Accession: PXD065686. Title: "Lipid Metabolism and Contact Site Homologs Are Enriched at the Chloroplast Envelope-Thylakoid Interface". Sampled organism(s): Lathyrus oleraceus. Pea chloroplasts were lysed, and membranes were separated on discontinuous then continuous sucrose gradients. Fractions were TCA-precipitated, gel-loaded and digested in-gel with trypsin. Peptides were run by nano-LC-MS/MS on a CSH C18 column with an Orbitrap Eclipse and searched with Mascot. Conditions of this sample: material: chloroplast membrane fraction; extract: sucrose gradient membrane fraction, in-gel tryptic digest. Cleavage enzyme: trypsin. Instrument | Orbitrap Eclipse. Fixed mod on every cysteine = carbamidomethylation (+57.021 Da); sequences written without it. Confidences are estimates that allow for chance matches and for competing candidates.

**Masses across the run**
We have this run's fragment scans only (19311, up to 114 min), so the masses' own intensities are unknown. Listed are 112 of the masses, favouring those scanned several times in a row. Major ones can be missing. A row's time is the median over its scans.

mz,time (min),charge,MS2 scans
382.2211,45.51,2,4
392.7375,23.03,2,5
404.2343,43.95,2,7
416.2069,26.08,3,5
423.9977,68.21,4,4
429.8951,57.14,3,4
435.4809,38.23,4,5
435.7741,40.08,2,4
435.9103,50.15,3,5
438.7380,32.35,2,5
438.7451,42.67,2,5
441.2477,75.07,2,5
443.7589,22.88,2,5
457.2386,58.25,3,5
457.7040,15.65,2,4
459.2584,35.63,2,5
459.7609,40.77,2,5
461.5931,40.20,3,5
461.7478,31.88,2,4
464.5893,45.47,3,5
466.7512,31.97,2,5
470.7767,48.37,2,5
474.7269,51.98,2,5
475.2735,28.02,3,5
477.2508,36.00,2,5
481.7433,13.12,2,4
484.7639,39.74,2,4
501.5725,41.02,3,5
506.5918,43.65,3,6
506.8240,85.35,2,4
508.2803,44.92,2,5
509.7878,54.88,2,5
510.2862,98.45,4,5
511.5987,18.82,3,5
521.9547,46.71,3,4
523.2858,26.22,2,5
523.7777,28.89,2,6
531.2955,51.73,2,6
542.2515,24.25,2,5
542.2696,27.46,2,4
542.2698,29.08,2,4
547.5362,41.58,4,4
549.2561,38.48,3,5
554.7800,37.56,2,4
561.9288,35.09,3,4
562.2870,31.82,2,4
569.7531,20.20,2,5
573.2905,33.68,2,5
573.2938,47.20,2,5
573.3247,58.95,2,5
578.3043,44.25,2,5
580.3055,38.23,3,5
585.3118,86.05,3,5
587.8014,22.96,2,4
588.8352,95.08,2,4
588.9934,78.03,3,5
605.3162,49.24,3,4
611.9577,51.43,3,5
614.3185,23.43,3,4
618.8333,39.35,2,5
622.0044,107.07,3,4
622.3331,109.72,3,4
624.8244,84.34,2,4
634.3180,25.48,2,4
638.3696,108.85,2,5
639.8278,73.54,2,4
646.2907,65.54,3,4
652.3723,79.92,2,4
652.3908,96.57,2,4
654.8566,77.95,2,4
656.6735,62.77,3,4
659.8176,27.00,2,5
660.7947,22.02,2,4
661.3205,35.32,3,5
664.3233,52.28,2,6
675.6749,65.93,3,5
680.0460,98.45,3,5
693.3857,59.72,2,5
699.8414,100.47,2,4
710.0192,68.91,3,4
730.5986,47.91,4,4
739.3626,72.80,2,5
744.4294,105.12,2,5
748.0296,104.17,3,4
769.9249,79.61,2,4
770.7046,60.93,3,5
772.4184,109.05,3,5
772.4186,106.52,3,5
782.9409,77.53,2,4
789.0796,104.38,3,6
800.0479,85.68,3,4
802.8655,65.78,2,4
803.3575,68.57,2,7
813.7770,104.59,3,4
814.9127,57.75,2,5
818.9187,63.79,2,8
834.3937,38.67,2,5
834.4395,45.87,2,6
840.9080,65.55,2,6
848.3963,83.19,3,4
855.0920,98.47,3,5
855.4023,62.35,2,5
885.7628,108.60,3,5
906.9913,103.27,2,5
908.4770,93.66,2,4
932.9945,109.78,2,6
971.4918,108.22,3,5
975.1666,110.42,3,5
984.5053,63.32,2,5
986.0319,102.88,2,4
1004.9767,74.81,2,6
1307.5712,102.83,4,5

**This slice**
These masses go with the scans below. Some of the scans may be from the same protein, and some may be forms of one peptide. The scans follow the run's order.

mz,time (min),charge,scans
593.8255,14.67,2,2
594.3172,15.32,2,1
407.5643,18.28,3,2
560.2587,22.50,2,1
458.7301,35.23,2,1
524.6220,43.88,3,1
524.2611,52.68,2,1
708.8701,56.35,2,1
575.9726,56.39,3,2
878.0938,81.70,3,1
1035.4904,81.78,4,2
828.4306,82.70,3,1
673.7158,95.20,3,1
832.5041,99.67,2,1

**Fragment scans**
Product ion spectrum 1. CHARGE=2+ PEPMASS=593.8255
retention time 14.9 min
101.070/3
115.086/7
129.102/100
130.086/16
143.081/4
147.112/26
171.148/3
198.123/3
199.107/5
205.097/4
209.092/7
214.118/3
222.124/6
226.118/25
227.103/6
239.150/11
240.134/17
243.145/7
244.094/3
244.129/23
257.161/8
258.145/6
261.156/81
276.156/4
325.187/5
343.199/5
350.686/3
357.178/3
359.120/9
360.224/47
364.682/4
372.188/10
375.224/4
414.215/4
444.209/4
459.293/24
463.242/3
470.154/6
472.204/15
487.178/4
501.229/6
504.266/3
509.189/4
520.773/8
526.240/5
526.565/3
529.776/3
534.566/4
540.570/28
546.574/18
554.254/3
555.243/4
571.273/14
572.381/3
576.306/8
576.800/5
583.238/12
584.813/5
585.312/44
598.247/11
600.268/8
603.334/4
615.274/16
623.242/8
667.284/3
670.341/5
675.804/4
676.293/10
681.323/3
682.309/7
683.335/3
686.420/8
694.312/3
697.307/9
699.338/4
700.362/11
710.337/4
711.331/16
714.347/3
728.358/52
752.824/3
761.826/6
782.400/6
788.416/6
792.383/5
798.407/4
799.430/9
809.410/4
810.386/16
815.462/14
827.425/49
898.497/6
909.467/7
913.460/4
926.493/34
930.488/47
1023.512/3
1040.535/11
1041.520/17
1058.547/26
What each peak is: 147.112: y1+; 261.156: y2+; 360.224: y3+; 459.293: y4+; 572.381: y5+; 686.420: y6+; 815.462: y7+; 930.488: y8+; 1058.547: y9+; 529.776: y9++; 257.161: b2+; 372.188: b3+; 501.229: b4+; 615.274: b5+; 728.358: b6+; 364.682: b6++; 827.425: b7+; 414.215: b7++; 926.493: b8+; 1040.535: b9+; 520.773: b9++; 129.102: y1-H2O+; 130.086: y1-NH3+; 243.145: y2-H2O+; 244.129: y2-NH3+; 343.199: y3-NH3+; 913.460: y8-NH3+; 1041.520: y9-NH3+; 239.150: b2-H2O+; 240.134: b2-NH3+; 598.247: b5-NH3+; 711.331: b6-NH3+; 809.410: b7-H2O+; 909.467: b8-NH3+; 1023.512: b9-NH3+; 700.362: a6+; 799.430: a7+; 898.497: a8+; 585.312: precursor-NH3++; 214.118: internal-VN; 244.094: internal-QD; 357.178: internal-ENI; 359.120: internal-DEN; 472.204: internal-DENI; 487.178: internal-QDEN; 101.070: Imm-Q
Best candidate: KQDENIVVNK [high, 99%]
Protein: Ferredoxin--NADP reductase, leaf isozyme, chloroplastic (PETH, P10933)

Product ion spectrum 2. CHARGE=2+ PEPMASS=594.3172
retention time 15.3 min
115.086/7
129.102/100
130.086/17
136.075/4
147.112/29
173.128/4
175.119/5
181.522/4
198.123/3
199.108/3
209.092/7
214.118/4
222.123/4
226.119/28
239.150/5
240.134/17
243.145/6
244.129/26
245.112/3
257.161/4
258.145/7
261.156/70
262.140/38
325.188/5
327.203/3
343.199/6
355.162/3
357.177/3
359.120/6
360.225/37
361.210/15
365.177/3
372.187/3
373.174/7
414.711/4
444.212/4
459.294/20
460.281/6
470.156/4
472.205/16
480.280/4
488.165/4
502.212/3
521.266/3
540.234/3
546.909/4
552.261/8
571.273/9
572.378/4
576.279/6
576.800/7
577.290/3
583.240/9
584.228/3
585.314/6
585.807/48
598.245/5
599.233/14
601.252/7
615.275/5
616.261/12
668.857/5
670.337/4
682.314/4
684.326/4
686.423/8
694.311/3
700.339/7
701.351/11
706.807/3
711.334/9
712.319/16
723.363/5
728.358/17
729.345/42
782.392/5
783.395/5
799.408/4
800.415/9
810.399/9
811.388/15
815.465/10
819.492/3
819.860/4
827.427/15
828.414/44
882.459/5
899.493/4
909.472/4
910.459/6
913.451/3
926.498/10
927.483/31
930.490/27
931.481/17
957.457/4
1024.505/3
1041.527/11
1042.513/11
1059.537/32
Compared with scan 1, this peptide measures about 0.98 Da heavier. Shared peaks include that scan's y1+, y2+, y3+, y4+, y5+, y6+, y7+ and y8+. Moved by the same mass: that scan's b2+ to 258.145, b3+ to 373.174, b4+ to 502.212, b5+ to 616.261, b6+ to 729.345.
What each peak is: 147.112: y1+; 261.156: y2+; 360.225: y3+; 459.294: y4+; 572.378: y5+; 686.423: y6+; 815.465: y7+; 930.490: y8+; 1059.537: y9+; 258.145: b2+; 373.174: b3+; 502.212: b4+; 616.261: b5+; 729.345: b6+; 365.177: b6++; 828.414: b7+; 414.711: b7++; 927.483: b8+; 1041.527: b9+; 521.266: b9++; 129.102: y1-H2O+; 130.086: y1-NH3+; 243.145: y2-H2O+; 244.129: y2-NH3+; 343.199: y3-NH3+; 1042.513: y9-NH3+; 240.134: b2-H2O+; 355.162: b3-H2O+; 598.245: b5-H2O+; 599.233: b5-NH3+; 711.334: b6-H2O+; 712.319: b6-NH3+; 810.399: b7-H2O+; 811.388: b7-NH3+; 909.472: b8-H2O+; 910.459: b8-NH3+; 1024.505: b9-NH3+; 701.351: a6+; 800.415: a7+; 899.493: a8+; 585.314: precursor-H2O++; 585.807: precursor-NH3++; 214.118: internal-VN; 327.203: internal-NIV; 357.177: internal-ENI; 359.120: internal-DEN; 472.205: internal-DENI; 488.165: internal-Q(+0.98)DEN
Best candidate: KQ(+0.98)DENIVVNK [low, 60%]
Protein: Ferredoxin--NADP reductase, leaf isozyme, chloroplastic (PETH, P10933), if the peptide is right

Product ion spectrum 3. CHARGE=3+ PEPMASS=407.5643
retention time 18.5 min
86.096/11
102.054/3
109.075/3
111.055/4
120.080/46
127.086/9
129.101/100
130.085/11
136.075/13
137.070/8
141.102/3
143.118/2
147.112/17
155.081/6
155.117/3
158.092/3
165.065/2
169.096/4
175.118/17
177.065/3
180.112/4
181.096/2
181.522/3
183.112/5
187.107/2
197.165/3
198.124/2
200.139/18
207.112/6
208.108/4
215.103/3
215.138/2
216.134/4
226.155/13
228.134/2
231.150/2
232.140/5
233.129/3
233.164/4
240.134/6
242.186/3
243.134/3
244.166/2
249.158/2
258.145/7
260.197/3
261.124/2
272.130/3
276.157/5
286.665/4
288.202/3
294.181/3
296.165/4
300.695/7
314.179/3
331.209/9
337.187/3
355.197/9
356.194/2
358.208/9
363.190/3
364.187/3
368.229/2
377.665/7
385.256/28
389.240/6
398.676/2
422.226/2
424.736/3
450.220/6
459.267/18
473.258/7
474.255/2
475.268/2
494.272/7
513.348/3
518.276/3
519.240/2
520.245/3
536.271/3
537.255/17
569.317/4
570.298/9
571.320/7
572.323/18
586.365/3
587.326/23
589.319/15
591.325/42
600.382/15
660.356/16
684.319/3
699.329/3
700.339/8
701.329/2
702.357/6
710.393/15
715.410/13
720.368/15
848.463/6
What each peak is: 175.118: y1+; 232.140: y2+; 331.209: y3+; 494.272: y4+; 591.325: y5+; 296.165: y5++; 720.368: y6+; 848.463: y7+; 424.736: y7++; 473.258: y8++; 158.092: y1-NH3+; 314.179: y3-NH3+; 702.357: y6-H2O+; 356.194: b3-NH3+; 710.393: b6-NH3+; 337.187: internal-PKE-H2O; 355.197: internal-PKE; 102.054: Imm-E; 120.080: Imm-F; 136.075: Imm-Y
Best candidate: FKPKEPYVGR [high, 99%]
Protein: Ferredoxin--NADP reductase, leaf isozyme, chloroplastic (PETH, P10933)

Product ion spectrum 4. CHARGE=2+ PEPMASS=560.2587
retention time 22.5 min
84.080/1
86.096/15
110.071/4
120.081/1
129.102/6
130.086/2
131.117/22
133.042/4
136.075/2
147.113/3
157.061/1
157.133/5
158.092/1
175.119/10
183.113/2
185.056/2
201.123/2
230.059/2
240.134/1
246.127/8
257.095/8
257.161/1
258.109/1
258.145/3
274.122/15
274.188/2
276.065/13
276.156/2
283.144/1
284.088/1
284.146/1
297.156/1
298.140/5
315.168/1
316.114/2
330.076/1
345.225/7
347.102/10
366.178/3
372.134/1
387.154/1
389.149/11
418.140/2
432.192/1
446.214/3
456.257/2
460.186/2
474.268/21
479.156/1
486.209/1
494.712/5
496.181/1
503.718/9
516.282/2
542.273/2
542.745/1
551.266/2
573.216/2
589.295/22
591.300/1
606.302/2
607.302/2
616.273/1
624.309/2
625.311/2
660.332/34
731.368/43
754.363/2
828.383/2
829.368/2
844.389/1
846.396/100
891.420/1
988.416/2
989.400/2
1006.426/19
What each peak is: 175.119: y1+; 274.188: y2+; 345.225: y3+; 474.268: y4+; 589.295: y5+; 660.332: y6+; 731.368: y7+; 846.396: y8+; 1006.426: y9+; 503.718: y9++; 274.122: b2+; 389.149: b3+; 460.186: b4+; 158.092: y1-NH3+; 257.161: y2-NH3+; 456.257: y4-H2O+; 828.383: y8-H2O+; 829.368: y8-NH3+; 988.416: y9-H2O+; 989.400: y9-NH3+; 494.712: y9-H2O++; 246.127: a2+; 432.192: a4+; 258.109: internal-DAA; 276.065: internal-CD; 316.114: internal-ADE; 347.102: internal-CDA; 387.154: internal-AADE; 418.140: internal-CDAA; 86.096: Imm-L/I; 133.042: Imm-C(cam)
Best candidate: LCDAADEAVR [high, 99%]
Protein: glutamate synthase (ferredoxin) (KIW84_032656, A0A9D4XTP6)

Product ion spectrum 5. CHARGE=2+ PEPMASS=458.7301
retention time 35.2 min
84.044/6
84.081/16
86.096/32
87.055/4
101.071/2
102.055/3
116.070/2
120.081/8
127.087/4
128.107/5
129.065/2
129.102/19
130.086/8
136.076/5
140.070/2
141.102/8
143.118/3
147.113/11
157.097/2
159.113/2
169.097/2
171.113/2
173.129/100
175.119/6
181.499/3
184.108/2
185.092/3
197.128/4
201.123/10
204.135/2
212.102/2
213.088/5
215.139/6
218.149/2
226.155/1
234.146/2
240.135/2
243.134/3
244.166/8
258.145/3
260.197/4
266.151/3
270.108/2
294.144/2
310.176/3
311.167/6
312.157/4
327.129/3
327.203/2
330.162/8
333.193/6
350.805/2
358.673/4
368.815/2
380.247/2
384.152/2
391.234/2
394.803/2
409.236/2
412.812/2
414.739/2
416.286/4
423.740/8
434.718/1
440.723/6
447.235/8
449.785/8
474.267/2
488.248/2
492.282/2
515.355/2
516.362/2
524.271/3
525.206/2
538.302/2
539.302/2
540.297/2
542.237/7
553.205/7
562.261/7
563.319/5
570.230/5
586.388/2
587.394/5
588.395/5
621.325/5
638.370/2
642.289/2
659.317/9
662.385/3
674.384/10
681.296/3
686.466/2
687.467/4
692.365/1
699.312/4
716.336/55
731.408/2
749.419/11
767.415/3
What each peak is: 147.113: y1+; 333.193: y2+; 447.235: y3+; 562.261: y4+; 659.317: y5+; 330.162: y5++; 716.336: y6+; 358.673: y6++; 201.123: b2+; 258.145: b3+; 129.102: y1-H2O+; 130.086: y1-NH3+; 642.289: y5-NH3+; 699.312: y6-NH3+; 240.135: b3-H2O+; 173.129: a2+; 143.118: internal-LG-CO; 171.113: internal-LG; 185.092: internal-PD-CO; 213.088: internal-PD; 270.108: internal-GPD; 327.129: internal-PDN; 384.152: internal-GPDN; 84.081: Imm-K-NH3; 86.096: Imm-L/I; 87.055: Imm-N
Best candidate: SLGPDNWK [high, 99%]
Protein: Membrane protein YjcL (KIW84_012683, A0A9D5GX39)
Likely co-fragmented peptide: APSVATFPK, charge 2, m/z 459.26; its peaks: 169.097: b2+; 244.166: y2+; 391.234: y3+; 492.282: y4+; 563.319: y5+; 662.385: y6+; 749.419: y7+

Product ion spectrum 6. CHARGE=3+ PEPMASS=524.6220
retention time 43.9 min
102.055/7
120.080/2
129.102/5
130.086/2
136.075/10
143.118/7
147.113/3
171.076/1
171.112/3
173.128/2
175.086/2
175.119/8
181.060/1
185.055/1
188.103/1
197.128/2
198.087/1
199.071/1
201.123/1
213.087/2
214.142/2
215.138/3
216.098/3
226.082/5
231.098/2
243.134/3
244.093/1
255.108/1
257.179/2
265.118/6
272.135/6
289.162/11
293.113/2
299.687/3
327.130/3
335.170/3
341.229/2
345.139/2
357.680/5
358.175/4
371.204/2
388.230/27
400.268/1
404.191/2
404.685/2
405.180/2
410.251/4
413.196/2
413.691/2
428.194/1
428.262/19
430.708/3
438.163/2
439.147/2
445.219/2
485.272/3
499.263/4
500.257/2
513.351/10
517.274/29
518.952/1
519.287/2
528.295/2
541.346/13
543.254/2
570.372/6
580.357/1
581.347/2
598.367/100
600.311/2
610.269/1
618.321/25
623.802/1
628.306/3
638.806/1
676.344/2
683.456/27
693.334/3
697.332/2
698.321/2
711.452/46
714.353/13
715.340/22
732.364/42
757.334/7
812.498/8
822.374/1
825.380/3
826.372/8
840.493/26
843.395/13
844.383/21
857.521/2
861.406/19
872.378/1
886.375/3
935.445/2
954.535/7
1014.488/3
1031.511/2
What each peak is: 175.119: y1+; 289.162: y2+; 388.230: y3+; 517.274: y4+; 618.321: y5+; 732.364: y6+; 861.406: y7+; 1031.511: y9+; 341.229: b3+; 428.262: b4+; 541.346: b5+; 598.367: b6+; 299.687: b6++; 711.452: b7+; 840.493: b8+; 954.535: b9+; 528.295: b10++; 272.135: y2-NH3+; 371.204: y3-NH3+; 499.263: y4-H2O+; 600.311: y5-H2O+; 714.353: y6-H2O+; 715.340: y6-NH3+; 357.680: y6-H2O++; 358.175: y6-NH3++; 843.395: y7-H2O+; 844.383: y7-NH3+; 1014.488: y9-NH3+; 410.251: b4-H2O+; 580.357: b6-H2O+; 519.287: b10-H2O++; 400.268: a4+; 513.351: a5+; 570.372: a6+; 683.456: a7+; 812.498: a8+; 143.118: internal-IG-CO; 171.112: internal-IG; 173.128: internal-SI-CO; 188.103: internal-NT-CO; 198.087: internal-NT-H2O; 201.123: internal-SI; 213.087: internal-TE-H2O; 215.138: internal-LE-CO; 216.098: internal-NT; 226.082: internal-EN-H2O; 231.098: internal-TE; 243.134: internal-LE; 244.093: internal-EN; 327.130: internal-ENT-H2O; 345.139: internal-ENT; 102.055: Imm-E
Best candidate: RLASIGLENTEVNR [high, 99%]
Protein: Fructose-bisphosphate aldolase 1, chloroplastic (Q01516)

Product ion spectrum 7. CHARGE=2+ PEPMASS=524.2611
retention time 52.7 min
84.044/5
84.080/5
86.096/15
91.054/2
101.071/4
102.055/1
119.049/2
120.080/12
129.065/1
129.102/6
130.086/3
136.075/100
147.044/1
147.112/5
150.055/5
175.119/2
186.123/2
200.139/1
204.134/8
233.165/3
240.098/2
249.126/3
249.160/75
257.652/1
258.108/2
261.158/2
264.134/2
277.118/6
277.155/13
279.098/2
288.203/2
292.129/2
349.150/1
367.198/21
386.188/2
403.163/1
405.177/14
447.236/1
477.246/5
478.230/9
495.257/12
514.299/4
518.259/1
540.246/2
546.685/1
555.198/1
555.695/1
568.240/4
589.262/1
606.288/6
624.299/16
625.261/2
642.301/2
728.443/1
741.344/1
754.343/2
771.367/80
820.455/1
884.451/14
What each peak is: 147.112: y1+; 204.134: y2+; 367.198: y3+; 495.257: y4+; 624.299: y5+; 771.367: y6+; 386.188: y6++; 884.451: y7+; 277.155: b2+; 129.102: y1-H2O+; 130.086: y1-NH3+; 186.123: y2-H2O+; 477.246: y4-H2O+; 478.230: y4-NH3+; 606.288: y5-H2O+; 754.343: y6-NH3+; 249.160: a2+; 233.165: internal-LF-CO; 240.098: internal-EQ-H2O; 258.108: internal-EQ; 261.158: internal-LF; 264.134: internal-QY-CO; 277.118: internal-FE; 292.129: internal-QY; 349.150: internal-QYG; 405.177: internal-FEQ; 518.259: internal-LFEQ; 568.240: internal-FEQY; 84.044: Imm-E-H2O; 84.080: Imm-K-NH3; 86.096: Imm-L/I; 101.071: Imm-Q; 102.055: Imm-E; 120.080: Imm-F; 136.075: Imm-Y
Best candidate: YLFEQYGK [high, 99%]
Protein: GST N-terminal domain-containing protein (KIW84_010029, A0A9D5B978)

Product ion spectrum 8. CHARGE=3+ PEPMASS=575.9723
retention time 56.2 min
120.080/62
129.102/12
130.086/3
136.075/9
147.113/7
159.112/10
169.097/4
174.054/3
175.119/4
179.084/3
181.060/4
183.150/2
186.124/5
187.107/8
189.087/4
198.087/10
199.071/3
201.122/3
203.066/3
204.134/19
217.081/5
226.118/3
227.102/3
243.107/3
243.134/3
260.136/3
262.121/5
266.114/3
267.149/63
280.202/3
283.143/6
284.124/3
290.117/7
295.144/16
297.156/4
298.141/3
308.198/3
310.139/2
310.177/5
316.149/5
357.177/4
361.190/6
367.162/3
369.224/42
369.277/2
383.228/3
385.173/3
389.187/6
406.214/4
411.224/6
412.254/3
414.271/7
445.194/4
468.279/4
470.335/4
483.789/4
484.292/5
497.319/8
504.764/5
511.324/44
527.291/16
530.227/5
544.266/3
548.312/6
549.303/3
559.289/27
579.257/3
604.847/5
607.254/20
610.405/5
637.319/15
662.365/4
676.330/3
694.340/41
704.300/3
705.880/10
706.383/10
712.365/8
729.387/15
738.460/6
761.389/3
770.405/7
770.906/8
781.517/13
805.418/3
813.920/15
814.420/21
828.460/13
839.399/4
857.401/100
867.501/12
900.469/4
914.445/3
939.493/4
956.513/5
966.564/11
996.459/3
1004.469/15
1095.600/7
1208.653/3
What each peak is: 175.119: y1+; 369.224: y3+; 497.319: y4+; 610.405: y5+; 738.460: y6+; 867.501: y7+; 966.564: y8+; 483.789: y8++; 548.312: y9++; 604.847: y10++; 662.365: y11++; 705.880: y12++; 770.405: y13++; 813.920: y14++; 187.107: b2+; 316.149: b3+; 761.389: y13-H2O++; 169.097: b2-H2O+; 298.141: b3-H2O+; 385.173: b4-H2O+; 159.112: a2+; 706.383: y12++ M+1; 770.906: y13++ M+1; 814.420: y14++ M+1
Best candidate: VSESDLEVEQLKPPR [high, 99%]
Protein: 60S ribosomal protein L19 (KIW84_025144, A0A9D4YIQ2)
Likely co-fragmented peptide: FFYGPETYK, charge 2, m/z 576.27; its peaks: 147.113: y1+; 295.144: b2+; 310.177: y2+; 411.224: y3+; 637.319: y5+; 694.340: y6+; 857.401: y7+; 1004.469: y8+

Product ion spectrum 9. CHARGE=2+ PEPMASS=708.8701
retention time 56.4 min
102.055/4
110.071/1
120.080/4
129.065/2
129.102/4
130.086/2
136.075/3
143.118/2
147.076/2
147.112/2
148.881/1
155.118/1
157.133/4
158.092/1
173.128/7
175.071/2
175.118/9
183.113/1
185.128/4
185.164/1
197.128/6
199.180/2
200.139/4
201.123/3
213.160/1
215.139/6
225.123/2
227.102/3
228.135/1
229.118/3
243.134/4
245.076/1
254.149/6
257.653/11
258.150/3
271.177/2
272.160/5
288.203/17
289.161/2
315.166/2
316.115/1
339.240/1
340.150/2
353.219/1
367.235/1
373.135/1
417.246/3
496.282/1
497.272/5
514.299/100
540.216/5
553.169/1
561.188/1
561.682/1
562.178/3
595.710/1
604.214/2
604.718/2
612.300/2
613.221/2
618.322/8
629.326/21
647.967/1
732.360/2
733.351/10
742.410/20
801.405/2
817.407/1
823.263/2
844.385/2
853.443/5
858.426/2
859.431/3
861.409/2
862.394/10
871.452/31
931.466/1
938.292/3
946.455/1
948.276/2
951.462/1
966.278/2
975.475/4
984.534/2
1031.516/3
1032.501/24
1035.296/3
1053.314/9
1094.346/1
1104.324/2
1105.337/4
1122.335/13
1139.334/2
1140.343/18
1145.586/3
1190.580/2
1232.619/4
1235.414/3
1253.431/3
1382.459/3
Relative to scan 6, this peptide measures about 155.12 Da lighter. Shared peaks include scan 6's y1+, y2+ and y5+.
What each peak is: 175.118: y1+; 289.161: y2+; 618.322: y5+; 733.351: y6+; 862.394: y7+; 975.475: y8+; 1032.501: y9+; 1145.586: y10+; 1232.619: y11+; 185.128: b2+; 272.160: b3+; 158.092: y1-NH3+; 844.385: y7-H2O+; 254.149: b3-H2O+; 367.235: b4-H2O+; 157.133: a2+; 102.055: Imm-E
Best candidate: LASIGLEN(+0.98)TEVNR [high, 99%]
Protein: Fructose-bisphosphate aldolase 1, chloroplastic (Q01516)

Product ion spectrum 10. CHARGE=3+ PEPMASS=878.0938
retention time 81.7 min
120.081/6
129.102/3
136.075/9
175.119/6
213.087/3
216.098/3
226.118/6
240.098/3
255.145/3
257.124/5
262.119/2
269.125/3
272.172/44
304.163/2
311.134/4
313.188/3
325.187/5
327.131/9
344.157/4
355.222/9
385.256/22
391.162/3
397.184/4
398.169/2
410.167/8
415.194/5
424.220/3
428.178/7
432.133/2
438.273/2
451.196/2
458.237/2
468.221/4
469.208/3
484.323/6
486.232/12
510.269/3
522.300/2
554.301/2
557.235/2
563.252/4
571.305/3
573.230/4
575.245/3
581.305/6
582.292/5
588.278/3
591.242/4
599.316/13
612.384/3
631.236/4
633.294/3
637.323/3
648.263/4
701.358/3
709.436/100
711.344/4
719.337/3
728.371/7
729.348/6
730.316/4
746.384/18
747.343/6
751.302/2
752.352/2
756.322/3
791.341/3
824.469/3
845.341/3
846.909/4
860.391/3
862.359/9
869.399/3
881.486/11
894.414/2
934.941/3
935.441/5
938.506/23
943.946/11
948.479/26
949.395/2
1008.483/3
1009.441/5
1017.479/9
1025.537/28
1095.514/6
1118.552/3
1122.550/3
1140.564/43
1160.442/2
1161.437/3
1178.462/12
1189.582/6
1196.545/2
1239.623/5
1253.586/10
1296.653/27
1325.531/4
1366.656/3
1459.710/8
What each peak is: 175.119: y1+; 272.172: y2+; 385.256: y3+; 484.323: y4+; 612.384: y5+; 709.436: y6+; 355.222: y6++; 824.469: y7+; 881.486: y8+; 938.506: y9+; 1025.537: y10+; 1140.564: y11+; 1239.623: y12+; 1296.653: y13+; 1459.710: y14+; 943.946: y18++; 1017.479: y19++; 415.194: b4+; 486.232: b5+; 599.316: b6+; 746.384: b7+; 255.145: y2-NH3+; 1122.550: y11-H2O+; 934.941: y18-H2O++; 935.441: y18-NH3++; 1008.483: y19-H2O++; 269.125: b3-H2O+; 397.184: b4-H2O+; 398.169: b4-NH3+; 468.221: b5-H2O+; 469.208: b5-NH3+; 581.305: b6-H2O+; 582.292: b6-NH3+; 728.371: b7-H2O+; 458.237: a5+; 213.087: internal-PD; 216.098: internal-SQ; 226.118: internal-PQ; 257.124: internal-QQ; 313.188: internal-QAL; 325.187: internal-PQV; 327.131: internal-PDN; 344.157: internal-SQQ; 428.178: internal-PDNT; 438.273: internal-PQVI; 591.242: internal-PDNTY; 648.263: internal-PDNTYG; 120.081: Imm-F; 136.075: Imm-Y
Best candidate: ASQQALFPDNTYGVDSGGDPQVIPR [high, 99%]
Protein: Peptidase M16C associated domain-containing protein (KIW84_046508, A0A9D4XR61)
Likely co-fragmented peptide: FGGELGTM(+15.99)PVDDFISR, charge 2, m/z 878.91; its peaks: 262.119: b3+; 391.162: b4+; 522.300: y4+; 752.352: y6+; 948.479: y8+; 1095.514: y9+; 1253.586: y11+

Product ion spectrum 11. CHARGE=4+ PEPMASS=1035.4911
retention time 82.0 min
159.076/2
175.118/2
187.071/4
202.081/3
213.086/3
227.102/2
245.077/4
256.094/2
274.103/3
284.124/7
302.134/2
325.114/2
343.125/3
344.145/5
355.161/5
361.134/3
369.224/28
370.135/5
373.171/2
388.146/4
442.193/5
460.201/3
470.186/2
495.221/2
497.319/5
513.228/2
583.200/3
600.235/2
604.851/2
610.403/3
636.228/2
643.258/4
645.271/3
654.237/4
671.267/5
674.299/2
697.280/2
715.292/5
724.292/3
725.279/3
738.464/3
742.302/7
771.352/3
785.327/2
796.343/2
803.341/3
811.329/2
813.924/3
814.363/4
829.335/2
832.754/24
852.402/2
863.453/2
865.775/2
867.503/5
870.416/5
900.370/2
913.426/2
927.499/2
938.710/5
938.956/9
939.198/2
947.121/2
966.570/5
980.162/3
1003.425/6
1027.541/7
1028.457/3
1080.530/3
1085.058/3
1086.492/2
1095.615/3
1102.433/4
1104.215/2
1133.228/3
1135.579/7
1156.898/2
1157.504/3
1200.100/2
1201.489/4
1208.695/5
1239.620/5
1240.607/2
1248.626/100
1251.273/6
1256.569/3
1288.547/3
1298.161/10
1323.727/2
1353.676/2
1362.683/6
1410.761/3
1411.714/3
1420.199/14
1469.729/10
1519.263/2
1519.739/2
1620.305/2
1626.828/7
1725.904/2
Relative to scan 8, this peptide measures about 2413.04 Da heavier. Recurring here: that scan's y3+, y4+, y5+, y6+, y7+, y8+, y10++ and y14++.
What each peak is: 175.118: y1+; 369.224: y3+; 497.319: y4+; 610.403: y5+; 738.464: y6+; 867.503: y7+; 966.570: y8+; 1095.615: y9+; 1208.695: y10+; 604.851: y10++; 1323.727: y11+; 1410.761: y12+; 1626.828: y14+; 813.924: y14++; 1725.904: y15+; 863.453: y15++; 927.499: y16++; 1027.541: y18++; 1085.058: y19++; 1135.579: y20++; 1200.100: y21++; 1248.626: y22++; 832.754: y22+++; 1298.161: y23++; 865.775: y23+++; 1362.683: y24++; 1420.199: y25++; 947.121: y25+++; 1469.729: y26++; 980.162: y26+++; 1519.263: y27++; 1620.305: y29++; 1080.530: y29+++; 1104.215: y30+++; 1133.228: y31+++; 1156.898: y32+++; 1251.273: y35+++; 187.071: b2+; 274.103: b3+; 388.146: b4+; 671.267: b7+; 742.302: b8+; 829.335: b9+; 900.370: b10+; 1102.433: b12+; 1201.489: b13+; 1239.620: y22-H2O++; 1353.676: y24-H2O++; 256.094: b3-H2O+; 370.135: b4-H2O+; 583.200: b6-NH3+; 654.237: b7-NH3+; 724.292: b8-H2O+; 725.279: b8-NH3+; 811.329: b9-H2O+; 159.076: a2+; 202.081: internal-SN; 213.086: internal-PD; 227.102: internal-PE; 245.077: internal-DE; 284.124: internal-PDA; 302.134: internal-SDV; 344.145: internal-VDE; 355.161: internal-PDAA; 361.134: internal-SASD; 373.171: internal-ASDV; 442.193: internal-PDAAS; 513.228: internal-PDAASA; 643.258: internal-PETDAE
Best candidate: ADSNPDAASASDVVDEVPETDAEKVSESDLEVEQLKPPR [high, 99%]
Protein: 60S ribosomal protein L19 (KIW84_025144, A0A9D4YIQ2)

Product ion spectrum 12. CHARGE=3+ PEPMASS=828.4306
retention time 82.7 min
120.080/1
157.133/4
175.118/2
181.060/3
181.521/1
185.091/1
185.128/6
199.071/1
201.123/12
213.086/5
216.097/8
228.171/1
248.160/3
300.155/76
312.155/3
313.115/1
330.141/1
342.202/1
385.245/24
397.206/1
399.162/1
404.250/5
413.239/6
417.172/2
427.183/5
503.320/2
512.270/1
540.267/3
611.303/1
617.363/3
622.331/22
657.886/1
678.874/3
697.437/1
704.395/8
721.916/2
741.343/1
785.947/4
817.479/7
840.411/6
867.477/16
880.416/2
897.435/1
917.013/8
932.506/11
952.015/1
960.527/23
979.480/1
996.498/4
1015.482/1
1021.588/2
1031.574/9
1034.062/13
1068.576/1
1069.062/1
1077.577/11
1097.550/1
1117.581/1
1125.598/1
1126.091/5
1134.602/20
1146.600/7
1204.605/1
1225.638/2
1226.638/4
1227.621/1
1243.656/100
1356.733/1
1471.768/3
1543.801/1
What each peak is: 175.118: y1+; 697.437: y6+; 657.886: y11++; 721.916: y12++; 785.947: y13++; 867.477: y14++; 917.013: y15++; 960.527: y16++; 1034.062: y17++; 1077.577: y18++; 1134.602: y19++; 216.097: b2+; 330.141: b3+; 417.172: b4+; 1021.588: y9-NH3+; 952.015: y16-NH3++; 1068.576: y18-H2O++; 1069.062: y18-NH3++; 1125.598: y19-H2O++; 1126.091: y19-NH3++; 199.071: b2-NH3+; 313.115: b3-NH3+; 399.162: b4-H2O+; 120.080: Imm-F
Best candidate: SQNSFSVYQQYLANRPVNVLR [high, 99%]
Protein: glutamate synthase (ferredoxin) (KIW84_032656, A0A9D4XTP6)
Likely co-fragmented peptide: IADIPDVDLSNVGVTK, charge 2, m/z 828.45; its peaks: 185.128: b2+; 248.160: y2+; 300.155: b3+; 404.250: y4+; 413.239: b4+; 503.320: y5+; 617.363: y6+; 704.395: y7+; 817.479: y8+; 932.506: y9+; 1031.574: y10+; 1146.600: y11+; 1243.656: y12+; 1356.733: y13+; 1471.768: y14+

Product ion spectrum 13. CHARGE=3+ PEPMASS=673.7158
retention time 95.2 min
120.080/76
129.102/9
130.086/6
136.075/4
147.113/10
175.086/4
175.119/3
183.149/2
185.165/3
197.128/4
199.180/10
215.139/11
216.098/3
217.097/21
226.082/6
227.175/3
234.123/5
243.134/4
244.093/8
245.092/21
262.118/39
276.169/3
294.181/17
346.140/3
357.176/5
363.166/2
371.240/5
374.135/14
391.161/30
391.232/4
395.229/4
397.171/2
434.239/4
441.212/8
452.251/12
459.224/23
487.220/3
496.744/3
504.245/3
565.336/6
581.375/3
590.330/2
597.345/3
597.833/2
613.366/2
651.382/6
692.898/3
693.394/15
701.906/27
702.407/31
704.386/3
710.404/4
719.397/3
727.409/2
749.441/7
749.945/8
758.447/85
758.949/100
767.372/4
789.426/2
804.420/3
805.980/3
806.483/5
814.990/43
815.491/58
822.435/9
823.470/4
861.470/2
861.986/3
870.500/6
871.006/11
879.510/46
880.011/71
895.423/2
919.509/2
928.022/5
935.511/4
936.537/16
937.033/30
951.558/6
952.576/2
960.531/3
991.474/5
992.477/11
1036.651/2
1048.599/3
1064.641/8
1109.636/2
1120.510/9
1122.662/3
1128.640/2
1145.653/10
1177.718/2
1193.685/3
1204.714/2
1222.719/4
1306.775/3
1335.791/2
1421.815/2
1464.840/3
What each peak is: 147.113: y1+; 294.181: y2+; 395.229: y3+; 452.251: y4+; 565.336: y5+; 693.394: y7+; 822.435: y8+; 935.511: y9+; 1048.599: y10+; 1145.653: y11+; 651.382: y12++; 701.906: y13++; 758.447: y14++; 814.990: y15++; 879.510: y16++; 936.537: y17++; 262.118: b2+; 391.161: b3+; 504.245: b4+; 129.102: y1-H2O+; 130.086: y1-NH3+; 276.169: y2-H2O+; 434.239: y4-H2O+; 804.420: y8-H2O+; 692.898: y13-H2O++; 749.441: y14-H2O++; 805.980: y15-H2O++; 806.483: y15-NH3++; 870.500: y16-H2O++; 871.006: y16-NH3++; 245.092: b2-NH3+; 374.135: b3-NH3+; 487.220: b4-NH3+; 719.397: b13-NH3++; 234.123: a2+; 363.166: a3+; 197.128: internal-IT-H2O; 199.180: internal-II-CO; 215.139: internal-IT; 216.098: internal-NE-CO; 226.082: internal-NE-H2O; 227.175: internal-II; 243.134: internal-EI; 244.093: internal-NE; 357.176: internal-NEI; 371.240: internal-ITR; 120.080: Imm-F; 702.407: y13++ M+1; 749.945: y14-H2O++ M+1; 758.949: y14++ M+1; 815.491: y15++ M+1; 880.011: y16++ M+1; 937.033: y17++ M+1
Best candidate: FNEIITRPLLEGALGTFK [high, 99%]
Protein: 6,7-dimethyl-8-ribityllumazine synthase (KIW84_072245, A0A9D4ZWX6)

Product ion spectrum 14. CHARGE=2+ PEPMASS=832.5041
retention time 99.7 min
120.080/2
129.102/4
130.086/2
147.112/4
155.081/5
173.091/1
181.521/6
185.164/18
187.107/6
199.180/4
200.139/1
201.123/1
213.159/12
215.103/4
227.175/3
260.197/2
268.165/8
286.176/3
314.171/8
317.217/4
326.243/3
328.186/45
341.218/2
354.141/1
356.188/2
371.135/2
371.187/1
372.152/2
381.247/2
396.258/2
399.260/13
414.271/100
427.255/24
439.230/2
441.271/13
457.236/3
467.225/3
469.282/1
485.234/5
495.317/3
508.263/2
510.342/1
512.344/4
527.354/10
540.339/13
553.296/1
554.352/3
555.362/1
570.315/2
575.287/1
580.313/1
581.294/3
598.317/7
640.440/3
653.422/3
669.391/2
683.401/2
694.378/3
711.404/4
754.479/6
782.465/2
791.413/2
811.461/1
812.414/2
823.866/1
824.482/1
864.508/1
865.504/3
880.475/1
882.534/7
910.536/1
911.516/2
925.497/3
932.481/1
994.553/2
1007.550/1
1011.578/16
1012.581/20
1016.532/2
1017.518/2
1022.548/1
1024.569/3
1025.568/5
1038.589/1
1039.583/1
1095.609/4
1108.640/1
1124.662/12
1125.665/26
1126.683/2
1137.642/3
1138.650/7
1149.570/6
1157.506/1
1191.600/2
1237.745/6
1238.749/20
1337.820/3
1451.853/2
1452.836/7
What each peak is: 147.112: y1+; 260.197: y2+; 317.217: y3+; 414.271: y4+; 527.354: y5+; 640.440: y6+; 754.479: y7+; 882.534: y8+; 1011.578: y9+; 1124.662: y10+; 1237.745: y11+; 1451.853: y13+; 213.159: b2+; 328.186: b3+; 427.255: b4+; 540.339: b5+; 653.422: b6+; 782.465: b7+; 1024.569: b9+; 1137.642: b10+; 129.102: y1-H2O+; 130.086: y1-NH3+; 396.258: y4-H2O+; 865.504: y8-NH3+; 994.553: y9-NH3+; 1007.550: b9-NH3+; 185.164: a2+; 399.260: a4+; 512.344: a5+; 155.081: internal-PG; 187.107: internal-VD-CO; 199.180: internal-LI-CO; 215.103: internal-VD; 227.175: internal-LI; 268.165: internal-IPG; 314.171: internal-VDV; 326.243: internal-VLI; 341.218: internal-NII; 354.141: internal-EQN-H2O; 372.152: internal-EQN; 381.247: internal-IIPG; 441.271: internal-DVLI; 485.234: internal-IEQN; 1012.581: y9+ M+1
Best candidate: IVDVLIEQNIIPGIK [high, 99%]
Protein: Fructose-bisphosphate aldolase 1, chloroplastic (Q01516)

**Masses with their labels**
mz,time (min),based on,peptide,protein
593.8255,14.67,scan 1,KQDENIVVNK,PETH
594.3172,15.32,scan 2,KQ(+0.98)DENIVVNK (uncertain),"PETH, if the peptide is right"
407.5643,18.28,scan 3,FKPKEPYVGR,PETH
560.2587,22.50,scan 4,LCDAADEAVR,glutamate synthase (ferredoxin) (A0A9D4XTP6)
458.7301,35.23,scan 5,SLGPDNWK,Membrane protein YjcL (A0A9D5GX39)
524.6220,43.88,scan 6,RLASIGLENTEVNR,"Fructose-bisphosphate aldolase 1, chloroplastic (Q01516)"
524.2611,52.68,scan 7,YLFEQYGK,GST N-terminal domain-containing protein (A0A9D5B978)
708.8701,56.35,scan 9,LASIGLEN(+0.98)TEVNR,"Fructose-bisphosphate aldolase 1, chloroplastic (Q01516)"
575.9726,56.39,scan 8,VSESDLEVEQLKPPR,60S ribosomal protein L19 (A0A9D4YIQ2)
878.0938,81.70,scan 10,ASQQALFPDNTYGVDSGGDPQVIPR,Peptidase M16C associated domain-containing protein (A0A9D4XR61)
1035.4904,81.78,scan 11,ADSNPDAASASDVVDEVPETDAEKVSESDLEVEQLKPPR,60S ribosomal protein L19 (A0A9D4YIQ2)
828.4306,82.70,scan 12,SQNSFSVYQQYLANRPVNVLR,glutamate synthase (ferredoxin) (A0A9D4XTP6)
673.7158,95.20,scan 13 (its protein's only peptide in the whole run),FNEIITRPLLEGALGTFK,"6,7-dimethyl-8-ribityllumazine synthase (A0A9D4ZWX6) (rests on one peptide)"
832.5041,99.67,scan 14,IVDVLIEQNIIPGIK,"Fructose-bisphosphate aldolase 1, chloroplastic (Q01516)"

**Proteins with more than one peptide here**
- Scans 1 and 3: 2 peptides of Ferredoxin--NADP reductase, leaf isozyme, chloroplastic (PETH, P10933). These scans cover residues 68-87 of its 360 residues. Scan 2 may belong here too.
- Scans 4 and 12: 2 peptides of glutamate synthase (ferredoxin) (KIW84_032656, A0A9D4XTP6). These scans cover residues 689-698 and 918-938 of its 1616 residues.
- Scans 6, 9 and 14: 3 peptides of Fructose-bisphosphate aldolase 1, chloroplastic (Q01516). These scans cover residues 40-53 and 90-104 of its 356 residues.
- Scans 8 and 11: 2 peptides of 60S ribosomal protein L19 (KIW84_025144, A0A9D4YIQ2). These scans cover residues 62-100 of its 220 residues.